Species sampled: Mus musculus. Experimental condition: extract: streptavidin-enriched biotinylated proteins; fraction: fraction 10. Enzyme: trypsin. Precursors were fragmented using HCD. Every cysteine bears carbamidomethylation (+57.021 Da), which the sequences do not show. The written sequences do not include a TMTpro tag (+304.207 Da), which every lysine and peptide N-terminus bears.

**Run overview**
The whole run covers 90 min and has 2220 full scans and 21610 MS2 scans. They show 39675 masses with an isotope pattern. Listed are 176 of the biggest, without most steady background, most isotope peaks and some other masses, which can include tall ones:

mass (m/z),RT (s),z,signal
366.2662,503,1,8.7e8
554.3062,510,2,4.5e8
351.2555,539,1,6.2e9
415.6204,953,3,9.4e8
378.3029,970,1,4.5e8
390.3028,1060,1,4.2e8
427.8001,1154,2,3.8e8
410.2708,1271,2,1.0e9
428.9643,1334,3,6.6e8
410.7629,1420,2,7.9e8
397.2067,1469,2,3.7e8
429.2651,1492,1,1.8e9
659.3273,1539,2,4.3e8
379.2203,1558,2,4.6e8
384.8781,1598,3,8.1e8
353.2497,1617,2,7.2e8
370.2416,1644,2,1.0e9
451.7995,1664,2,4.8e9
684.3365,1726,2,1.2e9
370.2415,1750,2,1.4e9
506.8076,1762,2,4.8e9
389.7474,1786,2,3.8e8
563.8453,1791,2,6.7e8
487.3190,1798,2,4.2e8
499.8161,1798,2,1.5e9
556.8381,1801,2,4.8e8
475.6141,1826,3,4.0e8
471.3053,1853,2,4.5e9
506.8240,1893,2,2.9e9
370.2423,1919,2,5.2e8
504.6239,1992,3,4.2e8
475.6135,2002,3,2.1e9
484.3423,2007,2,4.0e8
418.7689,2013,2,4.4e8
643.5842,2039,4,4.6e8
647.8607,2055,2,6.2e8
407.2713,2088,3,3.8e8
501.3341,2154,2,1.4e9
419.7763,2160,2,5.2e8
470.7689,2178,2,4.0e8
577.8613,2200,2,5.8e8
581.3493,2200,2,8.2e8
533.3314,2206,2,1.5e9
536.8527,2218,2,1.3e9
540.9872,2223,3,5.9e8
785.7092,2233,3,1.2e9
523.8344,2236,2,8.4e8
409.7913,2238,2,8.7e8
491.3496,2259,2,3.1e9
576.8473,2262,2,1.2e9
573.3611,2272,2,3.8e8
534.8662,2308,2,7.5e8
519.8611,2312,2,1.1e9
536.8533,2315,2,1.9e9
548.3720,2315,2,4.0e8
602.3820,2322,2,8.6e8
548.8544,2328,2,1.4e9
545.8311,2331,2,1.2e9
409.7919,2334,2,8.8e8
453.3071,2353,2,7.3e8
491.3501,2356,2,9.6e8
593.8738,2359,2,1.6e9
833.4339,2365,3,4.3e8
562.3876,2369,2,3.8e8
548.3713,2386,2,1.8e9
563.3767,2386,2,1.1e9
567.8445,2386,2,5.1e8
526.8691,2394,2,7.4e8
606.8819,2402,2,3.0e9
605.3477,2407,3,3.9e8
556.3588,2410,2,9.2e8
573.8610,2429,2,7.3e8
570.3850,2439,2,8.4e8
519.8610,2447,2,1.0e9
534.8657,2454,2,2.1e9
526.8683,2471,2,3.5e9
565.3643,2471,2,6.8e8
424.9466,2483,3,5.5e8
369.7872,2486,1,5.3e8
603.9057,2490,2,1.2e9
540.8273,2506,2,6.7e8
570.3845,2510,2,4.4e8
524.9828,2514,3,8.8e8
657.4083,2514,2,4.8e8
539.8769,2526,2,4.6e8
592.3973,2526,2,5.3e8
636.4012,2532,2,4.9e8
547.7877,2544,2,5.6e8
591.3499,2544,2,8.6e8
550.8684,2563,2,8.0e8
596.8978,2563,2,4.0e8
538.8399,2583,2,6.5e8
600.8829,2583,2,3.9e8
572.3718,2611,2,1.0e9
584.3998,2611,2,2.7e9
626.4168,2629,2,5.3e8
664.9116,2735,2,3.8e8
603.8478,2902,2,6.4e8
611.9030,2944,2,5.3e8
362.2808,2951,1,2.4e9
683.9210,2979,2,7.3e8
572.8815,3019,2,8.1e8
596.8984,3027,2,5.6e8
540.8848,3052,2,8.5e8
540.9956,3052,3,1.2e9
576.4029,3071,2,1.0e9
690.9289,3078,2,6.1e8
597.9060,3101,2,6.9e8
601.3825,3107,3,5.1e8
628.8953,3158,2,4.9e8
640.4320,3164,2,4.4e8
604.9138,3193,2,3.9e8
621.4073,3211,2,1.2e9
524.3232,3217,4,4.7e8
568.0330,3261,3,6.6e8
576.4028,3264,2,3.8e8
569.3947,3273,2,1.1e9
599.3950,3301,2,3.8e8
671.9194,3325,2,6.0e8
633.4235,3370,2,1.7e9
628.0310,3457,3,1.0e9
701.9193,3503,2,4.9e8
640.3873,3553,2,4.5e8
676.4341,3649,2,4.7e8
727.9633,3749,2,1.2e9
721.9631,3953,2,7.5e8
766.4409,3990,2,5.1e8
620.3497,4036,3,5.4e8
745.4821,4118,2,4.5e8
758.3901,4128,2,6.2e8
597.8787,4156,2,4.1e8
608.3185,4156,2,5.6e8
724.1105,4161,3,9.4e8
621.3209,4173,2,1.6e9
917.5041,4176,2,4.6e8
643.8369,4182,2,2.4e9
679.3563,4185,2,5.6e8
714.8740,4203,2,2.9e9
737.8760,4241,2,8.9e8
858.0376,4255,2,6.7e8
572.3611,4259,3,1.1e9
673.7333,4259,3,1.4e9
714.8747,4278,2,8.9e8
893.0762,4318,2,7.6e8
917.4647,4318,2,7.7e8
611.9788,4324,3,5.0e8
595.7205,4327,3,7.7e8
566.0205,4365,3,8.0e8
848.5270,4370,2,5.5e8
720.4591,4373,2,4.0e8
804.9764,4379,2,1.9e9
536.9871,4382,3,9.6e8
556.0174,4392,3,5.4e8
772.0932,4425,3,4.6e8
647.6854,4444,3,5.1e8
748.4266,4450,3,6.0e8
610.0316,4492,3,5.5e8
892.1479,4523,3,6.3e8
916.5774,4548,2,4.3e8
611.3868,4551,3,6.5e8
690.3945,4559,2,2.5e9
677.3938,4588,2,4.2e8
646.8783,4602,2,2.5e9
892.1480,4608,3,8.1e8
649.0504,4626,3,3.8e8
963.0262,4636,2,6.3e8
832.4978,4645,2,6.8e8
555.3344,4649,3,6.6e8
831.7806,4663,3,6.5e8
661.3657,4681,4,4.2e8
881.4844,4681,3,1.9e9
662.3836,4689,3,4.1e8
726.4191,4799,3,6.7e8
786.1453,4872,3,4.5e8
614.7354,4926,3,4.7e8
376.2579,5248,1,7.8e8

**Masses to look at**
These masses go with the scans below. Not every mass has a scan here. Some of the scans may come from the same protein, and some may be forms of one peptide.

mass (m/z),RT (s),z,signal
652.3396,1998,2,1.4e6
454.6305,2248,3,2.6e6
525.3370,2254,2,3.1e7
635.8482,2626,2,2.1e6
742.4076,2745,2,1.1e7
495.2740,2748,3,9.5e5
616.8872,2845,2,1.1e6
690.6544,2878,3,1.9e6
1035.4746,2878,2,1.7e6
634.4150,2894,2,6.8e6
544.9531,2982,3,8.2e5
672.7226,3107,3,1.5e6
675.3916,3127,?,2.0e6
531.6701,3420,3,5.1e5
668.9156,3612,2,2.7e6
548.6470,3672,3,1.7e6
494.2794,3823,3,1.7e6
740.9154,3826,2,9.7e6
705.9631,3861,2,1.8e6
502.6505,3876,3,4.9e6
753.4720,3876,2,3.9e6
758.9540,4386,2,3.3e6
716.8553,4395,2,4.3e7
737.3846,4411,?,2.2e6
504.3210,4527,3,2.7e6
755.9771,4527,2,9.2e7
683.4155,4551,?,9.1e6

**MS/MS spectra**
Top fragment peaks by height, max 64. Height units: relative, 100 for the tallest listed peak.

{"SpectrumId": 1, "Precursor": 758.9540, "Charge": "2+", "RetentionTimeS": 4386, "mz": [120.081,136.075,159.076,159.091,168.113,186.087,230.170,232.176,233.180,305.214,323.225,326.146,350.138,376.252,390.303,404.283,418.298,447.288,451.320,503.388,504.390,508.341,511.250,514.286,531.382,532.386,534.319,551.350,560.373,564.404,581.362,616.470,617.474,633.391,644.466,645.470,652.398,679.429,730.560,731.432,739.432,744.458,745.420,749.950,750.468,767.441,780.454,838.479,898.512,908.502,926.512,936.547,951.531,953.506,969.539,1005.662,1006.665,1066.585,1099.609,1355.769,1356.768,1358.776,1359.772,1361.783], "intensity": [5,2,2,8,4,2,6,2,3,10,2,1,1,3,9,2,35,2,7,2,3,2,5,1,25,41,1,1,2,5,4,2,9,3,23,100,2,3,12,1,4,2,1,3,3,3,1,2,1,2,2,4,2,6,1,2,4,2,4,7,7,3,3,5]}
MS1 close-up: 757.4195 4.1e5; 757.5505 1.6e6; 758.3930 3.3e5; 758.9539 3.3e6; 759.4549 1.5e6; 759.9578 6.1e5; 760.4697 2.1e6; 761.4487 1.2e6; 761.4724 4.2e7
Labelled peaks:
451.320,y1 +K
564.404,y2 +L
679.429,y3 +D
750.468,y4 +A
936.547,y5 +W
1099.609,y6 +Y
418.298,b1 +L
581.362,b2 +Y
767.441,b3 +W
838.479,b4 +A
953.506,b5 +D
1066.585,b6 +L
390.303,a1
749.950,precursor-H2O(2+)
136.075,imm(Y)
159.091,imm(W)
305.214,whole tag
Ranked matches:
  LYWADLK | 99%
Protein: Transferrin receptor protein 1 (Tfrc, Q62351)

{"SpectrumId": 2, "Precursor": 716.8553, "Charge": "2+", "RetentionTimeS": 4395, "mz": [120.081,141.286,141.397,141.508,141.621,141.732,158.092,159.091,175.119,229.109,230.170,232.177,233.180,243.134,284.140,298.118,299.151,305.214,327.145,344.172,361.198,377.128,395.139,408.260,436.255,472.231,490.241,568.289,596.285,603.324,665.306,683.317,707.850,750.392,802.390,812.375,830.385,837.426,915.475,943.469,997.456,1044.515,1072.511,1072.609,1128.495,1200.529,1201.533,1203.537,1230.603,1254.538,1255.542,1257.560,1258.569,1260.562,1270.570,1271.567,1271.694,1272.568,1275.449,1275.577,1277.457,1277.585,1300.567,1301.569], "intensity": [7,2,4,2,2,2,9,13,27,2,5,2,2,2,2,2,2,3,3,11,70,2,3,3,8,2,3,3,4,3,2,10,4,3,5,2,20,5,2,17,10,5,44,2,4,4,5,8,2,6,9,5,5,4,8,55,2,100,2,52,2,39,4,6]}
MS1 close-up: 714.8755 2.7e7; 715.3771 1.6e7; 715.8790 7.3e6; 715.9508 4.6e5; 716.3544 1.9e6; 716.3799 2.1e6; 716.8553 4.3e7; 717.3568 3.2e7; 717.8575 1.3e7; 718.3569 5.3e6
Labelled peaks:
175.119,y1 +R
361.198,y2 +W
490.241,y3 +E
603.324,y4 +L
750.392,y5 +F
837.426,y6 +S
997.456,y7 +C
436.255,b1 +M
596.285,b2 +C
683.317,b3 +S
830.385,b4 +F
943.469,b5 +L
1072.511,b6 +E
158.092,y1-NH3
344.172,y2-NH3
472.231,y3-H2O
665.306,b3-H2O
812.375,b4-H2O
408.260,a1
568.289,a2
802.390,a4
915.475,a5
1044.515,a6
707.850,precursor-H2O(2+)
243.134,int(LE)
377.128,int(CSF-H2O)
395.139,int(CSF)
120.081,imm(F)
159.091,imm(W)
305.214,whole tag
Ranked matches:
  MCSFLEWR | 99%
Protein: AP-1 complex subunit sigma-1A (Ap1s1, P61967) (or a close relative)

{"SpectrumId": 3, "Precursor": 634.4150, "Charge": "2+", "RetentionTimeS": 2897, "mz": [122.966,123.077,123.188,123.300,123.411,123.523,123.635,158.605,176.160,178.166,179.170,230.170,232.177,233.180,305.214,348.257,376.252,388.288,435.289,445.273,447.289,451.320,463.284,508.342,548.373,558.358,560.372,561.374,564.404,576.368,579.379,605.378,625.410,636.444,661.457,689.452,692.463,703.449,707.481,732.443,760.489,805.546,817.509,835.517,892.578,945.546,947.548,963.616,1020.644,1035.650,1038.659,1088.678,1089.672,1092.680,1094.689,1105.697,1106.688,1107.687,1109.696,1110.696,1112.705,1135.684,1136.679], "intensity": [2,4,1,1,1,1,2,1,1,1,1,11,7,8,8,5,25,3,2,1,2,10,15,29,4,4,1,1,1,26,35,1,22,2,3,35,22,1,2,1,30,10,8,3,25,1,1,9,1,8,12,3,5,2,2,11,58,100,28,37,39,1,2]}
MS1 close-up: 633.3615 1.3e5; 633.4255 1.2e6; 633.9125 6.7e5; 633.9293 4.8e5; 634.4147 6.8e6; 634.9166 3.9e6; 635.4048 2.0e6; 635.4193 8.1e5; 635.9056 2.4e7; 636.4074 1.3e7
Labelled peaks:
451.320,y1 +K
508.342,y2 +G
579.379,y3 +A
692.463,y4 +L
805.546,y5 +L
892.578,y6 +S
376.252,b1 +A
463.284,b2 +S
576.368,b3 +L
689.452,b4 +L
760.489,b5 +A
817.509,b6 +G
445.273,b2-H2O
558.358,b3-H2O
348.257,a1
435.289,a2
548.373,a3
661.457,a4
625.410,precursor-H2O(2+)
305.214,whole tag
Ranked matches:
  ASLLAGK | 99%
Protein: Acyl-coenzyme A thioesterase 1 (Acot1, O55137) (or a close relative)

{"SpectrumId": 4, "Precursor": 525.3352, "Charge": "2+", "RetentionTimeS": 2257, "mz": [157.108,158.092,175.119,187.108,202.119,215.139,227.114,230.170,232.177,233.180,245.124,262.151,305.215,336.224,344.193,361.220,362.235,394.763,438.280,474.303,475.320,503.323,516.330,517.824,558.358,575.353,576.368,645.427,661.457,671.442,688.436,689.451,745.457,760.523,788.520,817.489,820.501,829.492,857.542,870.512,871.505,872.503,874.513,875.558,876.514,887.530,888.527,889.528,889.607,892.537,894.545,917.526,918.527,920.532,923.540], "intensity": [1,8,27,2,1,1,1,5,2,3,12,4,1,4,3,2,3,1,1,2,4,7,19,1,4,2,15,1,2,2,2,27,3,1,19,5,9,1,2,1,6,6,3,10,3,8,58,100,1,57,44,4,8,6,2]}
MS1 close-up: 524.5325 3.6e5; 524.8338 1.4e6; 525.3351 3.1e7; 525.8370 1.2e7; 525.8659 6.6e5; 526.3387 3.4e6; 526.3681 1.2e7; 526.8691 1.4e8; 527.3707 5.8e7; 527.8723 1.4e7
Labelled peaks:
175.119,y1 +R
262.151,y2 +S
361.220,y3 +V
474.303,y4 +L
575.353,y5 +T
688.436,y6 +L
362.235,b1 +G
475.320,b2 +L
576.368,b3 +T
689.451,b4 +L
788.520,b5 +V
875.558,b6 +S
157.108,y1-H2O
158.092,y1-NH3
245.124,y2-NH3
344.193,y3-NH3
558.358,b3-H2O
671.442,b4-H2O
857.542,b6-H2O
661.457,a4
760.523,a5
516.330,precursor-H2O(2+)
305.215,whole tag
Ranked matches:
  GLTLVSR | 99%
Protein: Serine/threonine-protein phosphatase 2A catalytic subunit beta isoform (Ppp2cb, P62715) (or a close relative)

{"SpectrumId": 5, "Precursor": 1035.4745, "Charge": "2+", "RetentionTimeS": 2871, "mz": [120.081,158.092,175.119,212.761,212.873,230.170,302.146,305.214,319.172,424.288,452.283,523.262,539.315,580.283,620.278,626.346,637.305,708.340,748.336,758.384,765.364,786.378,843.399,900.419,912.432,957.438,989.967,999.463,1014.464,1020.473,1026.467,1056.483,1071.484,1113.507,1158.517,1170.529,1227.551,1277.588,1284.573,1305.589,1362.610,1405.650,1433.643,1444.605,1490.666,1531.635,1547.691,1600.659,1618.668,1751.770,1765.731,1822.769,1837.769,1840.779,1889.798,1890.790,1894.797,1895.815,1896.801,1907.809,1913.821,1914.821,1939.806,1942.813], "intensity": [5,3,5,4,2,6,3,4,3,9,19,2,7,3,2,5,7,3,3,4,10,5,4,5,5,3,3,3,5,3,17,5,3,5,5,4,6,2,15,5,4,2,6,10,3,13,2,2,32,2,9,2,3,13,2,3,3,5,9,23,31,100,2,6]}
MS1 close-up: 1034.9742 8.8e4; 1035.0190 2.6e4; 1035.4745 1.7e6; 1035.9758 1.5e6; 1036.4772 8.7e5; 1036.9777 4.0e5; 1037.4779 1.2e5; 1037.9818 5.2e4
Labelled peaks:
175.119,y1 +R
319.172,y3 +GS
523.262,y5 +GF
580.283,y6 +G
637.305,y7 +G
708.340,y8 +A
765.364,y9 +G
912.432,y10 +F
999.463,y11 +S
1056.483,y12 +G
1113.507,y13 +G
1170.529,y14 +G
1227.551,y15 +G
1284.573,y16 +G
1444.605,y17 +C
1531.635,y18 +S
1618.668,y19 +S
452.283,b1 +F
539.315,b2 +S
626.346,b3 +S
786.378,b4 +C
843.399,b5 +G
900.419,b6 +G
957.438,b7 +G
1014.464,b8 +G
1071.484,b9 +G
1158.517,b10 +S
1305.589,b11 +F
1362.610,b12 +G
1433.643,b13 +A
1490.666,b14 +G
1547.691,b15 +G
1751.770,b17 +GF
1895.815,b19 +GS
158.092,y1-NH3
302.146,y3-NH3
620.278,y7-NH3
748.336,y9-NH3
1600.659,y19-H2O
424.288,a1
758.384,a4
1277.588,a11
1405.650,a13
1026.467,precursor-H2O(2+)
120.081,imm(F)
305.214,whole tag
Ranked matches:
  FSSCGGGGGSFGAGGGFGSR | 99%
Protein: Keratin, type II cytoskeletal 1 (KRT1, P04264, Homo sapiens) (or a close relative), a common contaminant

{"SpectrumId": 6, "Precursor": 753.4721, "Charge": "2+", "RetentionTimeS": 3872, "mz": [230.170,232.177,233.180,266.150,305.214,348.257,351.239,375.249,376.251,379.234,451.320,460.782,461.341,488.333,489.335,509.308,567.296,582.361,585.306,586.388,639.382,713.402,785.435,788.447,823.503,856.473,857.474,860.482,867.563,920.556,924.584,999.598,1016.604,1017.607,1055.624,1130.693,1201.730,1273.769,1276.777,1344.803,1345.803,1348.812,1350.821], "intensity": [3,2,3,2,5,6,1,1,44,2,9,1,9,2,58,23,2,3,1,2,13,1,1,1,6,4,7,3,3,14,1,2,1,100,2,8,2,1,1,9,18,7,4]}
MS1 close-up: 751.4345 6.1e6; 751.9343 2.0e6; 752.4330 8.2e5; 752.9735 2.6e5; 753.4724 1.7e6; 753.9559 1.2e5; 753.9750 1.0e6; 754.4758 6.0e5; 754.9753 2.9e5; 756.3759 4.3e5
Labelled peaks:
451.320,y1 +K
582.361,y2 +M
639.382,y3 +G
823.503,y5 +AL
920.556,y6 +P
460.782,y6(2+)
1017.607,y7 +P
509.308,y7(2+)
1130.693,y8 +I
376.251,b1 +A
489.335,b2 +I
586.388,b3 +P
867.563,b6 +PAL
924.584,b7 +G
1055.624,b8 +M
348.257,a1
461.341,a2
266.150,int(PPA)
379.234,int(IPPA)
567.296,int(PPALGM)
305.214,whole tag
Ranked matches:
  AIPPALGMK | 99%
Protein: Amine oxidase [flavin-containing] B (Maob, Q8BW75)

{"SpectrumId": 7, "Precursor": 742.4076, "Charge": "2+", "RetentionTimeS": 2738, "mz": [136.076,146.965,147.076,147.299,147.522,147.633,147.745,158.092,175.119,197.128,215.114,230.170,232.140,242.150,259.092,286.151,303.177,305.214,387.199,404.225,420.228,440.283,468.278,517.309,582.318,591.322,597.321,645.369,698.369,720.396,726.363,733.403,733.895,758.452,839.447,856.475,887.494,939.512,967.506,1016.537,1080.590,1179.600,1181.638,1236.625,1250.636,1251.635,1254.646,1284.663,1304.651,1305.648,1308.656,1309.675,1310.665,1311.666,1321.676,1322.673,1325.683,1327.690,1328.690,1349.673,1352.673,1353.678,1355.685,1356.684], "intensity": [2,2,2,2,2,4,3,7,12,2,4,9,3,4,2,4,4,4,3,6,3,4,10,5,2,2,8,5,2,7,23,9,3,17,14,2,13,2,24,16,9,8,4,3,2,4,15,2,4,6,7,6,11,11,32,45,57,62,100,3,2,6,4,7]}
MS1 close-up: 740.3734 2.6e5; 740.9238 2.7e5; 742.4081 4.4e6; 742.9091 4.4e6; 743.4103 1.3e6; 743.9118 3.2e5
Labelled peaks:
175.119,y1 +R
232.140,y2 +G
303.177,y3 +A
404.225,y4 +T
517.309,y5 +I
645.369,y6 +Q
758.452,y7 +L
887.494,y8 +E
1016.537,y9 +E
468.278,b1 +Y
597.321,b2 +E
726.363,b3 +E
839.447,b4 +L
967.506,b5 +Q
1080.590,b6 +I
1181.638,b7 +T
158.092,y1-NH3
215.114,y2-NH3
286.151,y3-NH3
387.199,y4-NH3
440.283,a1
698.369,a3
939.512,a5
733.403,precursor-H2O(2+)
733.895,precursor-NH3(2+)
136.076,imm(Y)
305.214,whole tag
Ranked matches:
  YEELQITAGR | 99%
Protein: Keratin, type II cytoskeletal 1 (KRT1, P04264, Homo sapiens) (or a close relative), a common contaminant

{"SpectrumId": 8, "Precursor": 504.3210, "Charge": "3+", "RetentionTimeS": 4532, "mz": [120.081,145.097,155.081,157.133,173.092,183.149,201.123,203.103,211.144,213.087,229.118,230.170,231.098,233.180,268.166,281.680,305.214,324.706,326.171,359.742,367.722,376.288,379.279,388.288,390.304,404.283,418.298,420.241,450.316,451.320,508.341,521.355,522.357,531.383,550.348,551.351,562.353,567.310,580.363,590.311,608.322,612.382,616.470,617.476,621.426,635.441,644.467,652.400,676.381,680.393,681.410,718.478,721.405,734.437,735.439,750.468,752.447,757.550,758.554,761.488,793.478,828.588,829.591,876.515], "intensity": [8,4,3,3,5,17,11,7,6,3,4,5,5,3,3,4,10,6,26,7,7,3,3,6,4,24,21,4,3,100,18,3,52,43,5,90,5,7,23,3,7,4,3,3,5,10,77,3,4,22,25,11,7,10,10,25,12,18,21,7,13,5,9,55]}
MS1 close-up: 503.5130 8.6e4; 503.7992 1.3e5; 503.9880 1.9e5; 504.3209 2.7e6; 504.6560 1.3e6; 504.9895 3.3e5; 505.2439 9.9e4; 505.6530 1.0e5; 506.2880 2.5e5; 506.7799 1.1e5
Labelled peaks:
451.320,y1 +K
522.357,y2 +A
635.441,y3 +L
750.468,y4 +D
404.283,b1 +V
551.351,b2 +F
761.488,b4 +PI
876.515,b5 +D
376.288,a1
183.149,int(PI-CO)
201.123,int(ID-CO)
211.144,int(PI)
229.118,int(ID)
326.171,int(PID)
120.081,imm(F)
305.214,whole tag
Ranked matches:
  VFPIDLAK | 99%
Protein: Mitochondrial glutamate carrier 1 (Slc25a22, Q9D6M3) (or a close relative)

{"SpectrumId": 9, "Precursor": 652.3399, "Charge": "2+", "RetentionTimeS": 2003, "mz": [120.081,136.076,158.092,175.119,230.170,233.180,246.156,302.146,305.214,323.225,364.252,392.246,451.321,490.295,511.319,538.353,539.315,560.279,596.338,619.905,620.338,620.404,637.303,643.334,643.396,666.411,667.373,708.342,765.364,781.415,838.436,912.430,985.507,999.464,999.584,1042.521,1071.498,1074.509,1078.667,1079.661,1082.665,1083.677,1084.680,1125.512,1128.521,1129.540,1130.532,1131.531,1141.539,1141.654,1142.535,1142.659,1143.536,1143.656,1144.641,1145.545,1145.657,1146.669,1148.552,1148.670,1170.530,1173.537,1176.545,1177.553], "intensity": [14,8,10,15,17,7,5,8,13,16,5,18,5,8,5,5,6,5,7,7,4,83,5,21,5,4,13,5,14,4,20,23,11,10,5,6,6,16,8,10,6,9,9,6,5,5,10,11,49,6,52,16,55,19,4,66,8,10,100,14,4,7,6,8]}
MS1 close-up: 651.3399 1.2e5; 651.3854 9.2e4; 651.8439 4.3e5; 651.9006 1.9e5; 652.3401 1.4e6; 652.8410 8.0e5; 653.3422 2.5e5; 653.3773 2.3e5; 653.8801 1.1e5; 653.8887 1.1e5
Compared with scan 5, this peptide measures about 766.27 Da lighter. Shared peaks include that scan's y1, y7, y8, y9 and y10. Shifted by that mass: scan 5's b10 to 392.246 (b1 here), b11 to 539.315 (b2 here), b12 to 596.338 (b3 here), b13 to 667.373 (b4 here), b15 to 781.415 (b6 here).
Labelled peaks:
175.119,y1 +R
637.303,y7
708.342,y8 +A
765.364,y9 +G
912.430,y10 +F
392.246,b1 +S
539.315,b2 +F
596.338,b3 +G
667.373,b4 +A
781.415,b6 +GG
838.436,b7 +G
985.507,b8 +F
1042.521,b9 +G
158.092,y1-NH3
302.146,y3-NH3
364.252,a1
511.319,a2
643.334,precursor-H2O(2+)
120.081,imm(F)
305.214,whole tag
Ranked matches:
  SFGAGGGFGSR | 99%
Protein: Keratin, type II cytoskeletal 1 (KRT1, P04264, Homo sapiens) (or a close relative), a common contaminant

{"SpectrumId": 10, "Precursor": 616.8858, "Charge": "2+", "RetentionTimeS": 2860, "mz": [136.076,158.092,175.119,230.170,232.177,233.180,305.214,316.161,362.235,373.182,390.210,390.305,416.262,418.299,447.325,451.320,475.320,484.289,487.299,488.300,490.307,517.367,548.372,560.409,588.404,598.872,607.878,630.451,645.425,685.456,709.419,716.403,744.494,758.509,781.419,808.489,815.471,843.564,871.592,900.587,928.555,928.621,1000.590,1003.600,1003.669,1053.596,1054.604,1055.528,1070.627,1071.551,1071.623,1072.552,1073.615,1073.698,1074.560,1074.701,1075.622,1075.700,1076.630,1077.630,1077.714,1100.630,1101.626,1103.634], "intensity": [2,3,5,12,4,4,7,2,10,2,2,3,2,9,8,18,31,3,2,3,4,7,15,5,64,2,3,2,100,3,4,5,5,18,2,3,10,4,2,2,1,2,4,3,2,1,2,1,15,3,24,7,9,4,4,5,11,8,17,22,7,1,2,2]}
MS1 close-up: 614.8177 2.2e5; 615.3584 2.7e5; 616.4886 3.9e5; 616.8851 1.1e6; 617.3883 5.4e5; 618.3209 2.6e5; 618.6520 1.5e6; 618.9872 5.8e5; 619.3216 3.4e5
Labelled peaks:
175.119,y1 +R
390.210,y4 +GGT
716.403,y7 +INV
815.471,y8 +V
418.299,b1 +I
517.367,b2 +V
630.451,b3 +I
744.494,b4 +N
843.564,b5 +V
900.587,b6 +G
158.092,y1-NH3
316.161,y3-NH3
373.182,y4-NH3
390.305,a1
607.878,precursor-H2O(2+)
305.214,whole tag
Ranked matches:
  IVINVGGTR | 90%
Protein: Voltage-gated potassium channel KCNC1 (Kcnc1, P15388)

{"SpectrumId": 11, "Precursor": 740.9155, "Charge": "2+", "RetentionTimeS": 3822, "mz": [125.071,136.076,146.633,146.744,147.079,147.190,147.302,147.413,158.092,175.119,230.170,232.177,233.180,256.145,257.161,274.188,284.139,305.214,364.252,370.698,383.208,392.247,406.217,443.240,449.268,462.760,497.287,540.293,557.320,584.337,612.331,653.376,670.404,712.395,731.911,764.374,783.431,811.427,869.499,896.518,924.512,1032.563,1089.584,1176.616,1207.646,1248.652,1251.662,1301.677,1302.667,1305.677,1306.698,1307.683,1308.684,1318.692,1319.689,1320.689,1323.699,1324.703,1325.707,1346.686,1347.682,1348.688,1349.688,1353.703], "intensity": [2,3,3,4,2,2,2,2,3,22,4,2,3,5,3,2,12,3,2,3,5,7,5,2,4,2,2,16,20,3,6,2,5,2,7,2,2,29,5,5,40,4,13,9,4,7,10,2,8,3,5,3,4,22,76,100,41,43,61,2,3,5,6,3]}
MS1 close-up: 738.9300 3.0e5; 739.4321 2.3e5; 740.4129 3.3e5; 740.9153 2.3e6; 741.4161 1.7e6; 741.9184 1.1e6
Labelled peaks:
175.119,y1 +R
274.188,y2 +V
557.320,y4 +PW
670.404,y5 +L
869.499,y7 +QA
1032.563,y8 +Y
1089.584,y9 +G
392.247,b1 +S
449.268,b2 +G
612.331,b3 +Y
811.427,b5 +QA
924.512,b6 +L
1207.646,b8 +PW
158.092,y1-NH3
257.161,y2-NH3
443.240,y3-NH3
540.293,y4-NH3
653.376,y5-NH3
364.252,a1
584.337,a3
783.431,a5
896.518,a6
731.911,precursor-H2O(2+)
383.208,int(PWV)
136.076,imm(Y)
305.214,whole tag
Ranked matches:
  SGYQALPWVR | 99%
Protein: AP-1 complex subunit mu-1 (Ap1m1, P35585) (or a close relative)

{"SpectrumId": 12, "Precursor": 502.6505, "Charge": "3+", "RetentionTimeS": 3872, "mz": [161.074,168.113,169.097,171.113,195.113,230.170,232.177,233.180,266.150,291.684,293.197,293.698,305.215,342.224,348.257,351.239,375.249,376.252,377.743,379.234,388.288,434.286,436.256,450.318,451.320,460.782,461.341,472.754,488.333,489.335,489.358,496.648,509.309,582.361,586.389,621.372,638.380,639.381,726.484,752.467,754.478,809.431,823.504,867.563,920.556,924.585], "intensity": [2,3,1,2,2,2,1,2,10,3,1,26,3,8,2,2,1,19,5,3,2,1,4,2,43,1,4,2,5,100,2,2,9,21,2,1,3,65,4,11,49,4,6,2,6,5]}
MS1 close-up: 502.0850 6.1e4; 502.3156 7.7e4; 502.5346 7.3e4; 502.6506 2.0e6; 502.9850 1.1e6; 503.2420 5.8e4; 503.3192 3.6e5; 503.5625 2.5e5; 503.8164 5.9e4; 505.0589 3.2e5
The same neutral mass as scan 6, in a different charge state and at about the same time. Shared peaks include scan 6's b7, y1, y2, y3, y5, y6, y6(2+) and y7(2+).
Labelled peaks:
451.320,y1 +K
582.361,y2 +M
291.684,y2(2+)
639.381,y3 +G
752.467,y4 +L
823.504,y5 +A
920.556,y6 +P
460.782,y6(2+)
509.309,y7(2+) +P
376.252,b1 +A
489.335,b2 +I
586.389,b3 +P
754.478,b5 +PA
867.563,b6 +L
924.585,b7 +G
621.372,y3-H2O
348.257,a1
461.341,a2
726.484,a5
496.648,precursor-H2O(3+)
169.097,int(PA)
171.113,int(LG)
195.113,int(PP)
266.150,int(PPA)
379.234,int(IPPA)
436.256,int(PPALG)
305.215,whole tag
Ranked matches:
  AIPPALGMK | 99%
Protein: Amine oxidase [flavin-containing] B (Maob, Q8BW75)

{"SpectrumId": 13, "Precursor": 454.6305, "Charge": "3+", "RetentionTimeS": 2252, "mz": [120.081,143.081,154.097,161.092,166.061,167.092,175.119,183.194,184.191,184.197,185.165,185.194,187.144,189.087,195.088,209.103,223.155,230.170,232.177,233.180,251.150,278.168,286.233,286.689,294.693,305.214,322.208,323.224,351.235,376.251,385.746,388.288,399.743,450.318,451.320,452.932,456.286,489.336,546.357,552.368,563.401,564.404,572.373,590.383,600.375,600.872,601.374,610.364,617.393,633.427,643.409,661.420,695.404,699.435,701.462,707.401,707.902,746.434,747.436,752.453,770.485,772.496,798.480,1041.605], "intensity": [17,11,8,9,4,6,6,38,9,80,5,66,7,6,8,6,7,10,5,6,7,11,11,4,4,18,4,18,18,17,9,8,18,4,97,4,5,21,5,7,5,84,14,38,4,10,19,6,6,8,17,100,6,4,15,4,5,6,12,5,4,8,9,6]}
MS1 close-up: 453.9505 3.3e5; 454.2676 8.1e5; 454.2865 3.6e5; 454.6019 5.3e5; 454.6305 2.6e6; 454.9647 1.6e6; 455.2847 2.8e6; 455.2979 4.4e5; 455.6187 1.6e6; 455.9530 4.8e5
Labelled peaks:
451.320,y1 +K
564.404,y2 +L
701.462,y3 +H
351.235,y3(2+)
772.496,y4 +A
376.251,b1 +A
489.336,b2 +L
590.383,b3 +T
661.420,b4 +A
798.480,b5 +H
399.743,b5(2+)
456.286,b6(2+) +L
572.373,b3-H2O
643.409,b4-H2O
633.427,a4
770.485,a5
209.103,int(AH)
223.155,int(HL-CO)
251.150,int(HL)
305.214,whole tag
Ranked matches:
  ALTAHLK | 99%
Protein: Monofunctional C1-tetrahydrofolate synthase, mitochondrial (Mthfd1l, Q3V3R1)

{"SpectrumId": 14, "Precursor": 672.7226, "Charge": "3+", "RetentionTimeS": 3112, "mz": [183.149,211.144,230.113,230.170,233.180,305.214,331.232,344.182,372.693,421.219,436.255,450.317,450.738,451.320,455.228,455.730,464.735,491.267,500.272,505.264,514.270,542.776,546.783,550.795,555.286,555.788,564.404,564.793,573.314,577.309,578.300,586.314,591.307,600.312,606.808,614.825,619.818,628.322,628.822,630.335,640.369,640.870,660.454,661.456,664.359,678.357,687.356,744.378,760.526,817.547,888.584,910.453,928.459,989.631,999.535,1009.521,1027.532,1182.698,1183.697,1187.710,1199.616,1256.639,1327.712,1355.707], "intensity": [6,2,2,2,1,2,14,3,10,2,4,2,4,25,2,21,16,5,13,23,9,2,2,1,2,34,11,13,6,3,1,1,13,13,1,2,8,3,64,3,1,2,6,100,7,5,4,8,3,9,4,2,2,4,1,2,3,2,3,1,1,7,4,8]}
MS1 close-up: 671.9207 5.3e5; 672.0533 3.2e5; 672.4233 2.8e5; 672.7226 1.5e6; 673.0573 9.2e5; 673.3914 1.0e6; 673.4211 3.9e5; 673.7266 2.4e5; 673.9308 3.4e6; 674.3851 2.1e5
Labelled peaks:
451.320,y1 +K
564.404,y2 +L
661.456,y3 +P
331.232,y3(2+)
760.526,y4 +V
817.547,y5 +G
888.584,y6 +A
989.631,y7 +T
436.255,b1 +M
573.314,b2 +H
630.335,b3 +G
687.356,b4 +G
344.182,b4(2+)
744.378,b5 +G
372.693,b5(2+)
421.219,b6(2+) +P
928.459,b7 +S
464.735,b7(2+)
1027.532,b8 +V
514.270,b8(2+)
564.793,b9(2+) +T
1199.616,b10 +A
600.312,b10(2+)
1256.639,b11 +G
628.822,b11(2+)
1355.707,b12 +V
678.357,b12(2+)
910.453,b7-H2O
455.730,b7-H2O(2+)
1009.521,b8-H2O
505.264,b8-H2O(2+)
555.788,b9-H2O(2+)
591.307,b10-H2O(2+)
619.818,b11-H2O(2+)
999.535,a8
1327.712,a12
183.149,int(PL-CO)
211.144,int(PL)
230.113,int(TAG)
305.214,whole tag
Ranked matches:
  MHGGGPSVTAGVPLK | 99%
Protein: Monofunctional C1-tetrahydrofolate synthase, mitochondrial (Mthfd1l, Q3V3R1)

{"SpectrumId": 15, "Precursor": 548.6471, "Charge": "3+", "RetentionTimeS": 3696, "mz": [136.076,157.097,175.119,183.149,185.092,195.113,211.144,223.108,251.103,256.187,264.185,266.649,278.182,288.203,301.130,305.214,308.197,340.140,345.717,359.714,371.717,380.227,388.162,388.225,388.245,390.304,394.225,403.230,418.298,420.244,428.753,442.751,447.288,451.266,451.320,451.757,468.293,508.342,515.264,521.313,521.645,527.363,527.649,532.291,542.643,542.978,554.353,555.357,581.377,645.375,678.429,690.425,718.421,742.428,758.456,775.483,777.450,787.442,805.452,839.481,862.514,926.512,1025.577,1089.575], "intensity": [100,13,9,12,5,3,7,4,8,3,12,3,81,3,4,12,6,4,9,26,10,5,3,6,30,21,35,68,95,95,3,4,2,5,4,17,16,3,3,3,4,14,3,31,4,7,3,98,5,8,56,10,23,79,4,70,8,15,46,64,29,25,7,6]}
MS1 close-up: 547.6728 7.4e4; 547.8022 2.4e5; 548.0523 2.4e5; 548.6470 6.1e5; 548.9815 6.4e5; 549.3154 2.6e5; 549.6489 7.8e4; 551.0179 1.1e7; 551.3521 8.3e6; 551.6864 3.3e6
Labelled peaks:
175.119,y1 +R
288.203,y2 +L
532.291,y4 +PM(+15.99)
266.649,y4(2+)
645.375,y5 +L
742.428,y6 +P
371.717,y6(2+)
839.481,y7 +P
420.244,y7(2+)
926.512,y8 +S
1089.575,y9 +Y
418.298,b1 +I
555.357,b2 +H
278.182,b2(2+)
718.421,b3 +Y
359.714,b3(2+)
805.452,b4 +S
403.230,b4(2+)
451.757,b5(2+) +P
468.293,y4-CH4SO
515.264,y4-NH3
581.377,y5-CH4SO
678.429,y6-CH4SO
775.483,y7-CH4SO
388.245,y7-CH4SO(2+)
862.514,y8-CH4SO
1025.577,y9-CH4SO
787.442,b4-H2O
394.225,b4-H2O(2+)
442.751,b5-H2O(2+)
390.304,a1
527.363,a2
690.425,a3
542.643,precursor-H2O(3+)
157.097,int(SP-CO)
183.149,int(PL-CO)
185.092,int(SP)
195.113,int(PP)
211.144,int(PL)
223.108,int(YS-CO)
251.103,int(YS)
301.130,int(HY)
308.197,int(PPL)
388.162,int(HYS)
136.076,imm(Y)
305.214,whole tag
542.978,precursor-H2O(3+)+i
Ranked matches:
  IHYSPPLPM(+15.99)LR | 99%
Protein: Amine oxidase [flavin-containing] B (Maob, Q8BW75)

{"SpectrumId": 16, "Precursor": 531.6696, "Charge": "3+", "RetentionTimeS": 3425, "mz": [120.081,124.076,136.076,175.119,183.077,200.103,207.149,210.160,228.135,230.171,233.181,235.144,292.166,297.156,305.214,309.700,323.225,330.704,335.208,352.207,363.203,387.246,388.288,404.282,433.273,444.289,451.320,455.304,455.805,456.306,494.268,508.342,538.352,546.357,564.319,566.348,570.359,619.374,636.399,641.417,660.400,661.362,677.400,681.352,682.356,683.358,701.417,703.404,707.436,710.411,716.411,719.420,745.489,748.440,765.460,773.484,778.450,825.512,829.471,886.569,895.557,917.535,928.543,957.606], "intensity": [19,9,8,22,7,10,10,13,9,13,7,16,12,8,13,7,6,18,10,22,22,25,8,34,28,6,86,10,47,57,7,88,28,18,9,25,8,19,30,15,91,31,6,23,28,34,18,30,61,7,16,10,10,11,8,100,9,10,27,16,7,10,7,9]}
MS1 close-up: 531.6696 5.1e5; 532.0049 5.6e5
Labelled peaks:
451.320,y1 +K
508.342,y2 +G
636.399,y3 +Q
707.436,y4 +A
433.273,b1 +Q
546.357,b2 +L
660.400,b3 +N
773.484,b4 +L
886.569,b5 +I
957.606,b6 +A
619.374,y3-NH3
745.489,a4
305.214,whole tag
Ranked matches:
  QLNLIAQGK | 99%
Protein: DNA topoisomerase 3-beta-1 (Top3b, Q9Z321)

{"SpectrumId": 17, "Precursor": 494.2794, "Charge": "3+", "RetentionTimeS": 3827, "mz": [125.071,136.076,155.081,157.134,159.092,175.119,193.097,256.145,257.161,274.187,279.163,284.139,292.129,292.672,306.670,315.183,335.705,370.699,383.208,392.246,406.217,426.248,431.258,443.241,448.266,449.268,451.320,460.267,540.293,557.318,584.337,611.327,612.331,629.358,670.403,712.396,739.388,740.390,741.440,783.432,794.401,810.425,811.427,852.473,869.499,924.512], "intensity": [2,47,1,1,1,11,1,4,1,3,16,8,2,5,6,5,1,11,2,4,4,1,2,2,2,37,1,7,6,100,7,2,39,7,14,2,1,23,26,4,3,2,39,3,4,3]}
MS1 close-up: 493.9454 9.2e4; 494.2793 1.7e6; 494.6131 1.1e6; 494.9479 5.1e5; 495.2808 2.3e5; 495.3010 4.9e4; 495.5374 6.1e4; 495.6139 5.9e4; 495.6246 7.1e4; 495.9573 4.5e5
The same neutral mass as scan 11, at another charge and at about the same time. Shared peaks include scan 11's b3, b5, b6, y1, y2, y4, y5 and y7.
Labelled peaks:
175.119,y1 +R
274.187,y2 +V
460.267,y3 +W
557.318,y4 +P
279.163,y4(2+)
670.403,y5 +L
335.705,y5(2+)
741.440,y6 +A
869.499,y7 +Q
392.246,b1 +S
449.268,b2 +G
612.331,b3 +Y
740.390,b4 +Q
811.427,b5 +A
924.512,b6 +L
257.161,y2-NH3
443.241,y3-NH3
540.293,y4-NH3
852.473,y7-NH3
431.258,b2-H2O
794.401,b5-NH3
584.337,a3
712.396,a4
783.432,a5
256.145,int(PW-CO)
284.139,int(PW)
292.129,int(YQ)
383.208,int(PWV)
136.076,imm(Y)
159.092,imm(W)
Ranked matches:
  SGYQALPWVR | 99%
Protein: AP-1 complex subunit mu-1 (Ap1m1, P35585) (or a close relative)

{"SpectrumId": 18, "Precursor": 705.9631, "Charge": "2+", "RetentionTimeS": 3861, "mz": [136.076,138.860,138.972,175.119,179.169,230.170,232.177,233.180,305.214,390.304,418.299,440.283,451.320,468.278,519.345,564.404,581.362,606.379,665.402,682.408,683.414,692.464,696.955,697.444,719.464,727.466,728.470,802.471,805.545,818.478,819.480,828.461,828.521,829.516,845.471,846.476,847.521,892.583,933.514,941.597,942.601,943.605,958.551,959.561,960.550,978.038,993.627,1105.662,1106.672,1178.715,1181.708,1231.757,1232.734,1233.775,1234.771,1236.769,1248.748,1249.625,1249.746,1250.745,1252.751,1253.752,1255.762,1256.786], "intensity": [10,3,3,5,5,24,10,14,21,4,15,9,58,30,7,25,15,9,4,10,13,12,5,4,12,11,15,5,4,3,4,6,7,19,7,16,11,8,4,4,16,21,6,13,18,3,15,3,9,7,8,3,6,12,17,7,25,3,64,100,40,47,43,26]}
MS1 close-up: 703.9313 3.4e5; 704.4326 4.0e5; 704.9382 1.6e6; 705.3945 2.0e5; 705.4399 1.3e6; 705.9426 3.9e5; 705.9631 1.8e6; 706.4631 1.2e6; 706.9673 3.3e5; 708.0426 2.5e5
Labelled peaks:
451.320,y1 +K
564.404,y2 +L
692.464,y3 +Q
805.545,y4 +I
892.583,y5 +S
993.627,y6 +T
418.299,b1 +L
519.345,b2 +T
606.379,b3 +S
719.464,b4 +I
847.521,b5 +Q
829.516,b5-H2O
942.601,b6-H2O
390.304,a1
696.955,precursor-H2O(2+)
697.444,precursor-NH3(2+)
305.214,whole tag
Ranked matches:
  LTSIQLK | 98%
Protein: Girdin (Ccdc88a, Q5SNZ0)

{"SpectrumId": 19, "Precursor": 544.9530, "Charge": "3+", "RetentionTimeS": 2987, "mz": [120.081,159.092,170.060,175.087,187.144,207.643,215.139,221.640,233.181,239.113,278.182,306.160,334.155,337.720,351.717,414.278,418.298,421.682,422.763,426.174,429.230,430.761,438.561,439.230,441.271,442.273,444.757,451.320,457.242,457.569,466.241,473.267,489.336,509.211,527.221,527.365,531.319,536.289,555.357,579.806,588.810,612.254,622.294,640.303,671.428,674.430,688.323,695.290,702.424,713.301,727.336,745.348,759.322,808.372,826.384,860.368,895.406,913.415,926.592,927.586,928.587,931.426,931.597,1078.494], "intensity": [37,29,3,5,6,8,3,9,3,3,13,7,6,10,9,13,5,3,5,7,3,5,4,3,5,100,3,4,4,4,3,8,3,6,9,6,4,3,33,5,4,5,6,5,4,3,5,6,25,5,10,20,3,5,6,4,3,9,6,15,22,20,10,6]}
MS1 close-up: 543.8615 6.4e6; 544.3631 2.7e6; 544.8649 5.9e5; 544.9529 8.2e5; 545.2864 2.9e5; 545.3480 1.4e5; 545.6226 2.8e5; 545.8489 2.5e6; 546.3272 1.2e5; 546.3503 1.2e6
Labelled peaks:
457.242,y4
688.323,y7 +SGS
745.348,y8 +G
931.426,y9 +W
1078.494,y10 +F
442.273,b1 +H
221.640,b1(2+)
555.357,b2 +I
278.182,b2(2+)
702.424,b3 +F
351.717,b3(2+)
444.757,b4(2+) +W
473.267,b5(2+) +G
588.810,b8(2+) +SGS
439.230,y4-H2O
727.336,y8-H2O
913.415,y9-H2O
536.289,b7-H2O(2+)
579.806,b8-H2O(2+)
414.278,a1
527.365,a2
674.430,a3
187.144,int(TL-CO)
215.139,int(TL)
239.113,int(HT)
306.160,int(FW-CO)
334.155,int(FW)
120.081,imm(F)
159.092,imm(W)
Ranked matches:
  HIFWGSGSHTLS | 99%
Protein: Transferrin receptor protein 1 (Tfrc, Q62351)

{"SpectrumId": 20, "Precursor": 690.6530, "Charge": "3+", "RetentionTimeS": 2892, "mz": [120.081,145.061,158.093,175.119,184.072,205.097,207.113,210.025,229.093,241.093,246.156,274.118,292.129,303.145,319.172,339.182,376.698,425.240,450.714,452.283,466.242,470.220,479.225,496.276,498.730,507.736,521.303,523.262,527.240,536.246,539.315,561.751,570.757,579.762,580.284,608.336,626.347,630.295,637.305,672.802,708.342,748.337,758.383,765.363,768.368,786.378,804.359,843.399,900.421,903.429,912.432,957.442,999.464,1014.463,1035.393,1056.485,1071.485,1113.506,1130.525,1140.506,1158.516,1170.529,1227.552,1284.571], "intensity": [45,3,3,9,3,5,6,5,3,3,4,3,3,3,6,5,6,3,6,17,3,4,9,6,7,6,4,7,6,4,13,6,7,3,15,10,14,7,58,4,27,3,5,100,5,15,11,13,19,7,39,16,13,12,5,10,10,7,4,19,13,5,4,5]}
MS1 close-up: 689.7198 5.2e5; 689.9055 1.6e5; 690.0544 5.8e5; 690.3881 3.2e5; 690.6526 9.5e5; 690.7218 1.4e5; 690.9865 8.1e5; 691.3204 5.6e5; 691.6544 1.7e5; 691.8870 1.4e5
The same neutral mass as scan 5, in a different charge state and at about the same time. The peaks in common include that scan's y9, y10, y11, y12, y13, y14, y15 and y16.
Labelled peaks:
175.119,y1 +R
319.172,y3 +GS
466.242,y4 +F
523.262,y5 +G
580.284,y6 +G
637.305,y7 +G
708.342,y8 +A
765.363,y9 +G
912.432,y10 +F
999.464,y11 +S
1056.485,y12 +G
1113.506,y13 +G
1170.529,y14 +G
1227.552,y15 +G
1284.571,y16 +G
452.283,b1 +F
539.315,b2 +S
626.347,b3 +S
786.378,b4 +C
843.399,b5 +G
900.421,b6 +G
957.442,b7 +G
1014.463,b8 +G
1071.485,b9 +G
1158.516,b10 +S
158.093,y1-NH3
748.337,y9-NH3
521.303,b2-H2O
608.336,b3-H2O
768.368,b4-H2O
1140.506,b10-H2O
758.383,a4
1130.525,a10
145.061,int(GS)
205.097,int(FG)
229.093,int(GGGG)
274.118,int(GSF-H2O)
292.129,int(GSF)
120.081,imm(F)
Ranked matches:
  FSSCGGGGGSFGAGGGFGSR | 99%
Protein: Keratin, type II cytoskeletal 1 (KRT1, P04264, Homo sapiens) (or a close relative), a common contaminant

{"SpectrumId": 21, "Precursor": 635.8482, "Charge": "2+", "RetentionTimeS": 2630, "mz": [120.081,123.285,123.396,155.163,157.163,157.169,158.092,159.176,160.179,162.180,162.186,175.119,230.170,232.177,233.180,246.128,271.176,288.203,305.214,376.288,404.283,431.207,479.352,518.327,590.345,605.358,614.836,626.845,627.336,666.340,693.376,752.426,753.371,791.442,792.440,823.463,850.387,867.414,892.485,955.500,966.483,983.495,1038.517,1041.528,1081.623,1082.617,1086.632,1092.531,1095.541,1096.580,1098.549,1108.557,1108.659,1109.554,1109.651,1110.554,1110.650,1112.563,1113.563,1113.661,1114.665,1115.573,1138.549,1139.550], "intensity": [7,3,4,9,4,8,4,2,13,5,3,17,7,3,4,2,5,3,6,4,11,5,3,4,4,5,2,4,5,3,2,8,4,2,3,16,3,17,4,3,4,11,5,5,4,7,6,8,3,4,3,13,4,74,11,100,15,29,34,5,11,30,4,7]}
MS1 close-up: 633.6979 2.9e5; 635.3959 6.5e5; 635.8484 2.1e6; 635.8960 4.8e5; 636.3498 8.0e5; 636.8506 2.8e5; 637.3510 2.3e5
Labelled peaks:
175.119,y1 +R
288.203,y2 +L
666.340,y5 +FAC
753.371,y6 +S
867.414,y7 +N
404.283,b1 +V
518.327,b2 +N
605.358,b3 +S
752.426,b4 +F
823.463,b5 +A
983.495,b6 +C
1096.580,b7 +L
158.092,y1-NH3
271.176,y2-NH3
431.207,y3-NH3
850.387,y7-NH3
376.288,a1
955.500,a6
626.845,precursor-H2O(2+)
627.336,precursor-NH3(2+)
120.081,imm(F)
305.214,whole tag
Ranked matches:
  VNSFACLR | 99%
Protein: Monofunctional C1-tetrahydrofolate synthase, mitochondrial (Mthfd1l, Q3V3R1)

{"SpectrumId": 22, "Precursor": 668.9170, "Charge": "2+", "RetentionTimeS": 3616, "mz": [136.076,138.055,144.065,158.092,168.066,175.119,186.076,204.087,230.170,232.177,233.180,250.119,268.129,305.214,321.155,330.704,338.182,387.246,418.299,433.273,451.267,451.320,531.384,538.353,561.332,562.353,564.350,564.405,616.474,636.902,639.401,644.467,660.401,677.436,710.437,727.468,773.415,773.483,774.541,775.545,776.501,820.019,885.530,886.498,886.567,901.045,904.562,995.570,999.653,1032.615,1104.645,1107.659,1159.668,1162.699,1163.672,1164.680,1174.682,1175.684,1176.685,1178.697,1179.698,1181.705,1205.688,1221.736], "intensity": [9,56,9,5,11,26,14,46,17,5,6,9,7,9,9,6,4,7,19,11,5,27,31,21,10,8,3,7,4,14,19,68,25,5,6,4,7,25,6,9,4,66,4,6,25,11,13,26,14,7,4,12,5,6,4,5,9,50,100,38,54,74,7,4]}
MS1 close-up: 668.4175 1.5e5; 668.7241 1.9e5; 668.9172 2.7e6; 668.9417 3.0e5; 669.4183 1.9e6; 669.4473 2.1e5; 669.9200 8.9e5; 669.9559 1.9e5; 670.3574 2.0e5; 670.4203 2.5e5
Labelled peaks:
175.119,y1 +R
338.182,y2 +Y
451.267,y3 +L
564.350,y4 +L
677.436,y5 +L
776.501,y6 +V
904.562,y7 +Q
433.273,b1 +Q
561.332,b2 +Q
660.401,b3 +V
773.483,b4 +L
886.567,b5 +L
999.653,b6 +L
158.092,y1-NH3
321.155,y2-NH3
330.704,y5-NH3(2+)
136.076,imm(Y)
305.214,whole tag
Ranked matches:
  QQVLLLYR | 99%
Protein: LYR motif-containing protein 2 (Lyrm2, Q8R033)

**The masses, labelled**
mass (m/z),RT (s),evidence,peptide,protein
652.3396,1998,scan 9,SFGAGGGFGSR,"KRT1 of Homo sapiens (or a close relative), a contaminant"
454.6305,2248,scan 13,ALTAHLK,Mthfd1l
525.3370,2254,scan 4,GLTLVSR,Ppp2cb (or a close relative)
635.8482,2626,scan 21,VNSFACLR,Mthfd1l
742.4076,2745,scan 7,YEELQITAGR,"KRT1 of Homo sapiens (or a close relative), a contaminant"
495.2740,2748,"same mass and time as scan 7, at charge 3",YEELQITAGR,"KRT1 of Homo sapiens (or a close relative), a contaminant"
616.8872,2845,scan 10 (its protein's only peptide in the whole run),IVINVGGTR,Kcnc1 (rests on one peptide)
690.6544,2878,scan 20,FSSCGGGGGSFGAGGGFGSR,"KRT1 of Homo sapiens (or a close relative), a contaminant"
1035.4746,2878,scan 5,FSSCGGGGGSFGAGGGFGSR,"KRT1 of Homo sapiens (or a close relative), a contaminant"
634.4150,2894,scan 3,ASLLAGK,Acot1 (or a close relative)
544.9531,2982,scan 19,HIFWGSGSHTLS,Tfrc
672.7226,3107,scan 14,MHGGGPSVTAGVPLK,Mthfd1l
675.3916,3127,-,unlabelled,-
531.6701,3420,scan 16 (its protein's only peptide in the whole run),QLNLIAQGK,Top3b (rests on one peptide)
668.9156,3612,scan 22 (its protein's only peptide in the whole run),QQVLLLYR,Lyrm2 (rests on one peptide)
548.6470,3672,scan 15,IHYSPPLPM(+15.99)LR,Maob
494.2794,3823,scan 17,SGYQALPWVR,Ap1m1 (or a close relative)
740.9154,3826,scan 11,SGYQALPWVR,Ap1m1 (or a close relative)
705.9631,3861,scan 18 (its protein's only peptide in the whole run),LTSIQLK,Ccdc88a (rests on one peptide)
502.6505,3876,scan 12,AIPPALGMK,Maob
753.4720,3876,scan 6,AIPPALGMK,Maob
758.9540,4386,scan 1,LYWADLK,Tfrc
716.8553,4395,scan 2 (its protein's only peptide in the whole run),MCSFLEWR,Ap1s1 (or a close relative) (rests on one peptide)
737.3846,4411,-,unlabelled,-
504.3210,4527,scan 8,VFPIDLAK,Slc25a22 (or a close relative)
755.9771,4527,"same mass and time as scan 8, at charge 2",VFPIDLAK,Slc25a22 (or a close relative)
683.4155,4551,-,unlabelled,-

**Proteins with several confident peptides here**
- Scans 1 and 19: 2 peptides of Transferrin receptor protein 1 (Tfrc, Q62351). These scans cover residues 124-130 and 702-713 of its 763 residues.
- Scans 5, 7, 9 and 20: 3 peptides of Keratin, type II cytoskeletal 1 (KRT1, P04264, Homo sapiens), a common contaminant. These scans cover residues 46-65 and 377-386 of its 644 residues.
- Scans 6, 12 and 15: 2 peptides of Amine oxidase [flavin-containing] B (Maob, Q8BW75). These scans cover residues 263-282 of its 520 residues.
- Scans 13, 14 and 21: 3 peptides of Monofunctional C1-tetrahydrofolate synthase, mitochondrial (Mthfd1l, Q3V3R1). These scans cover residues 438-452 and 748-762 of its 977 residues.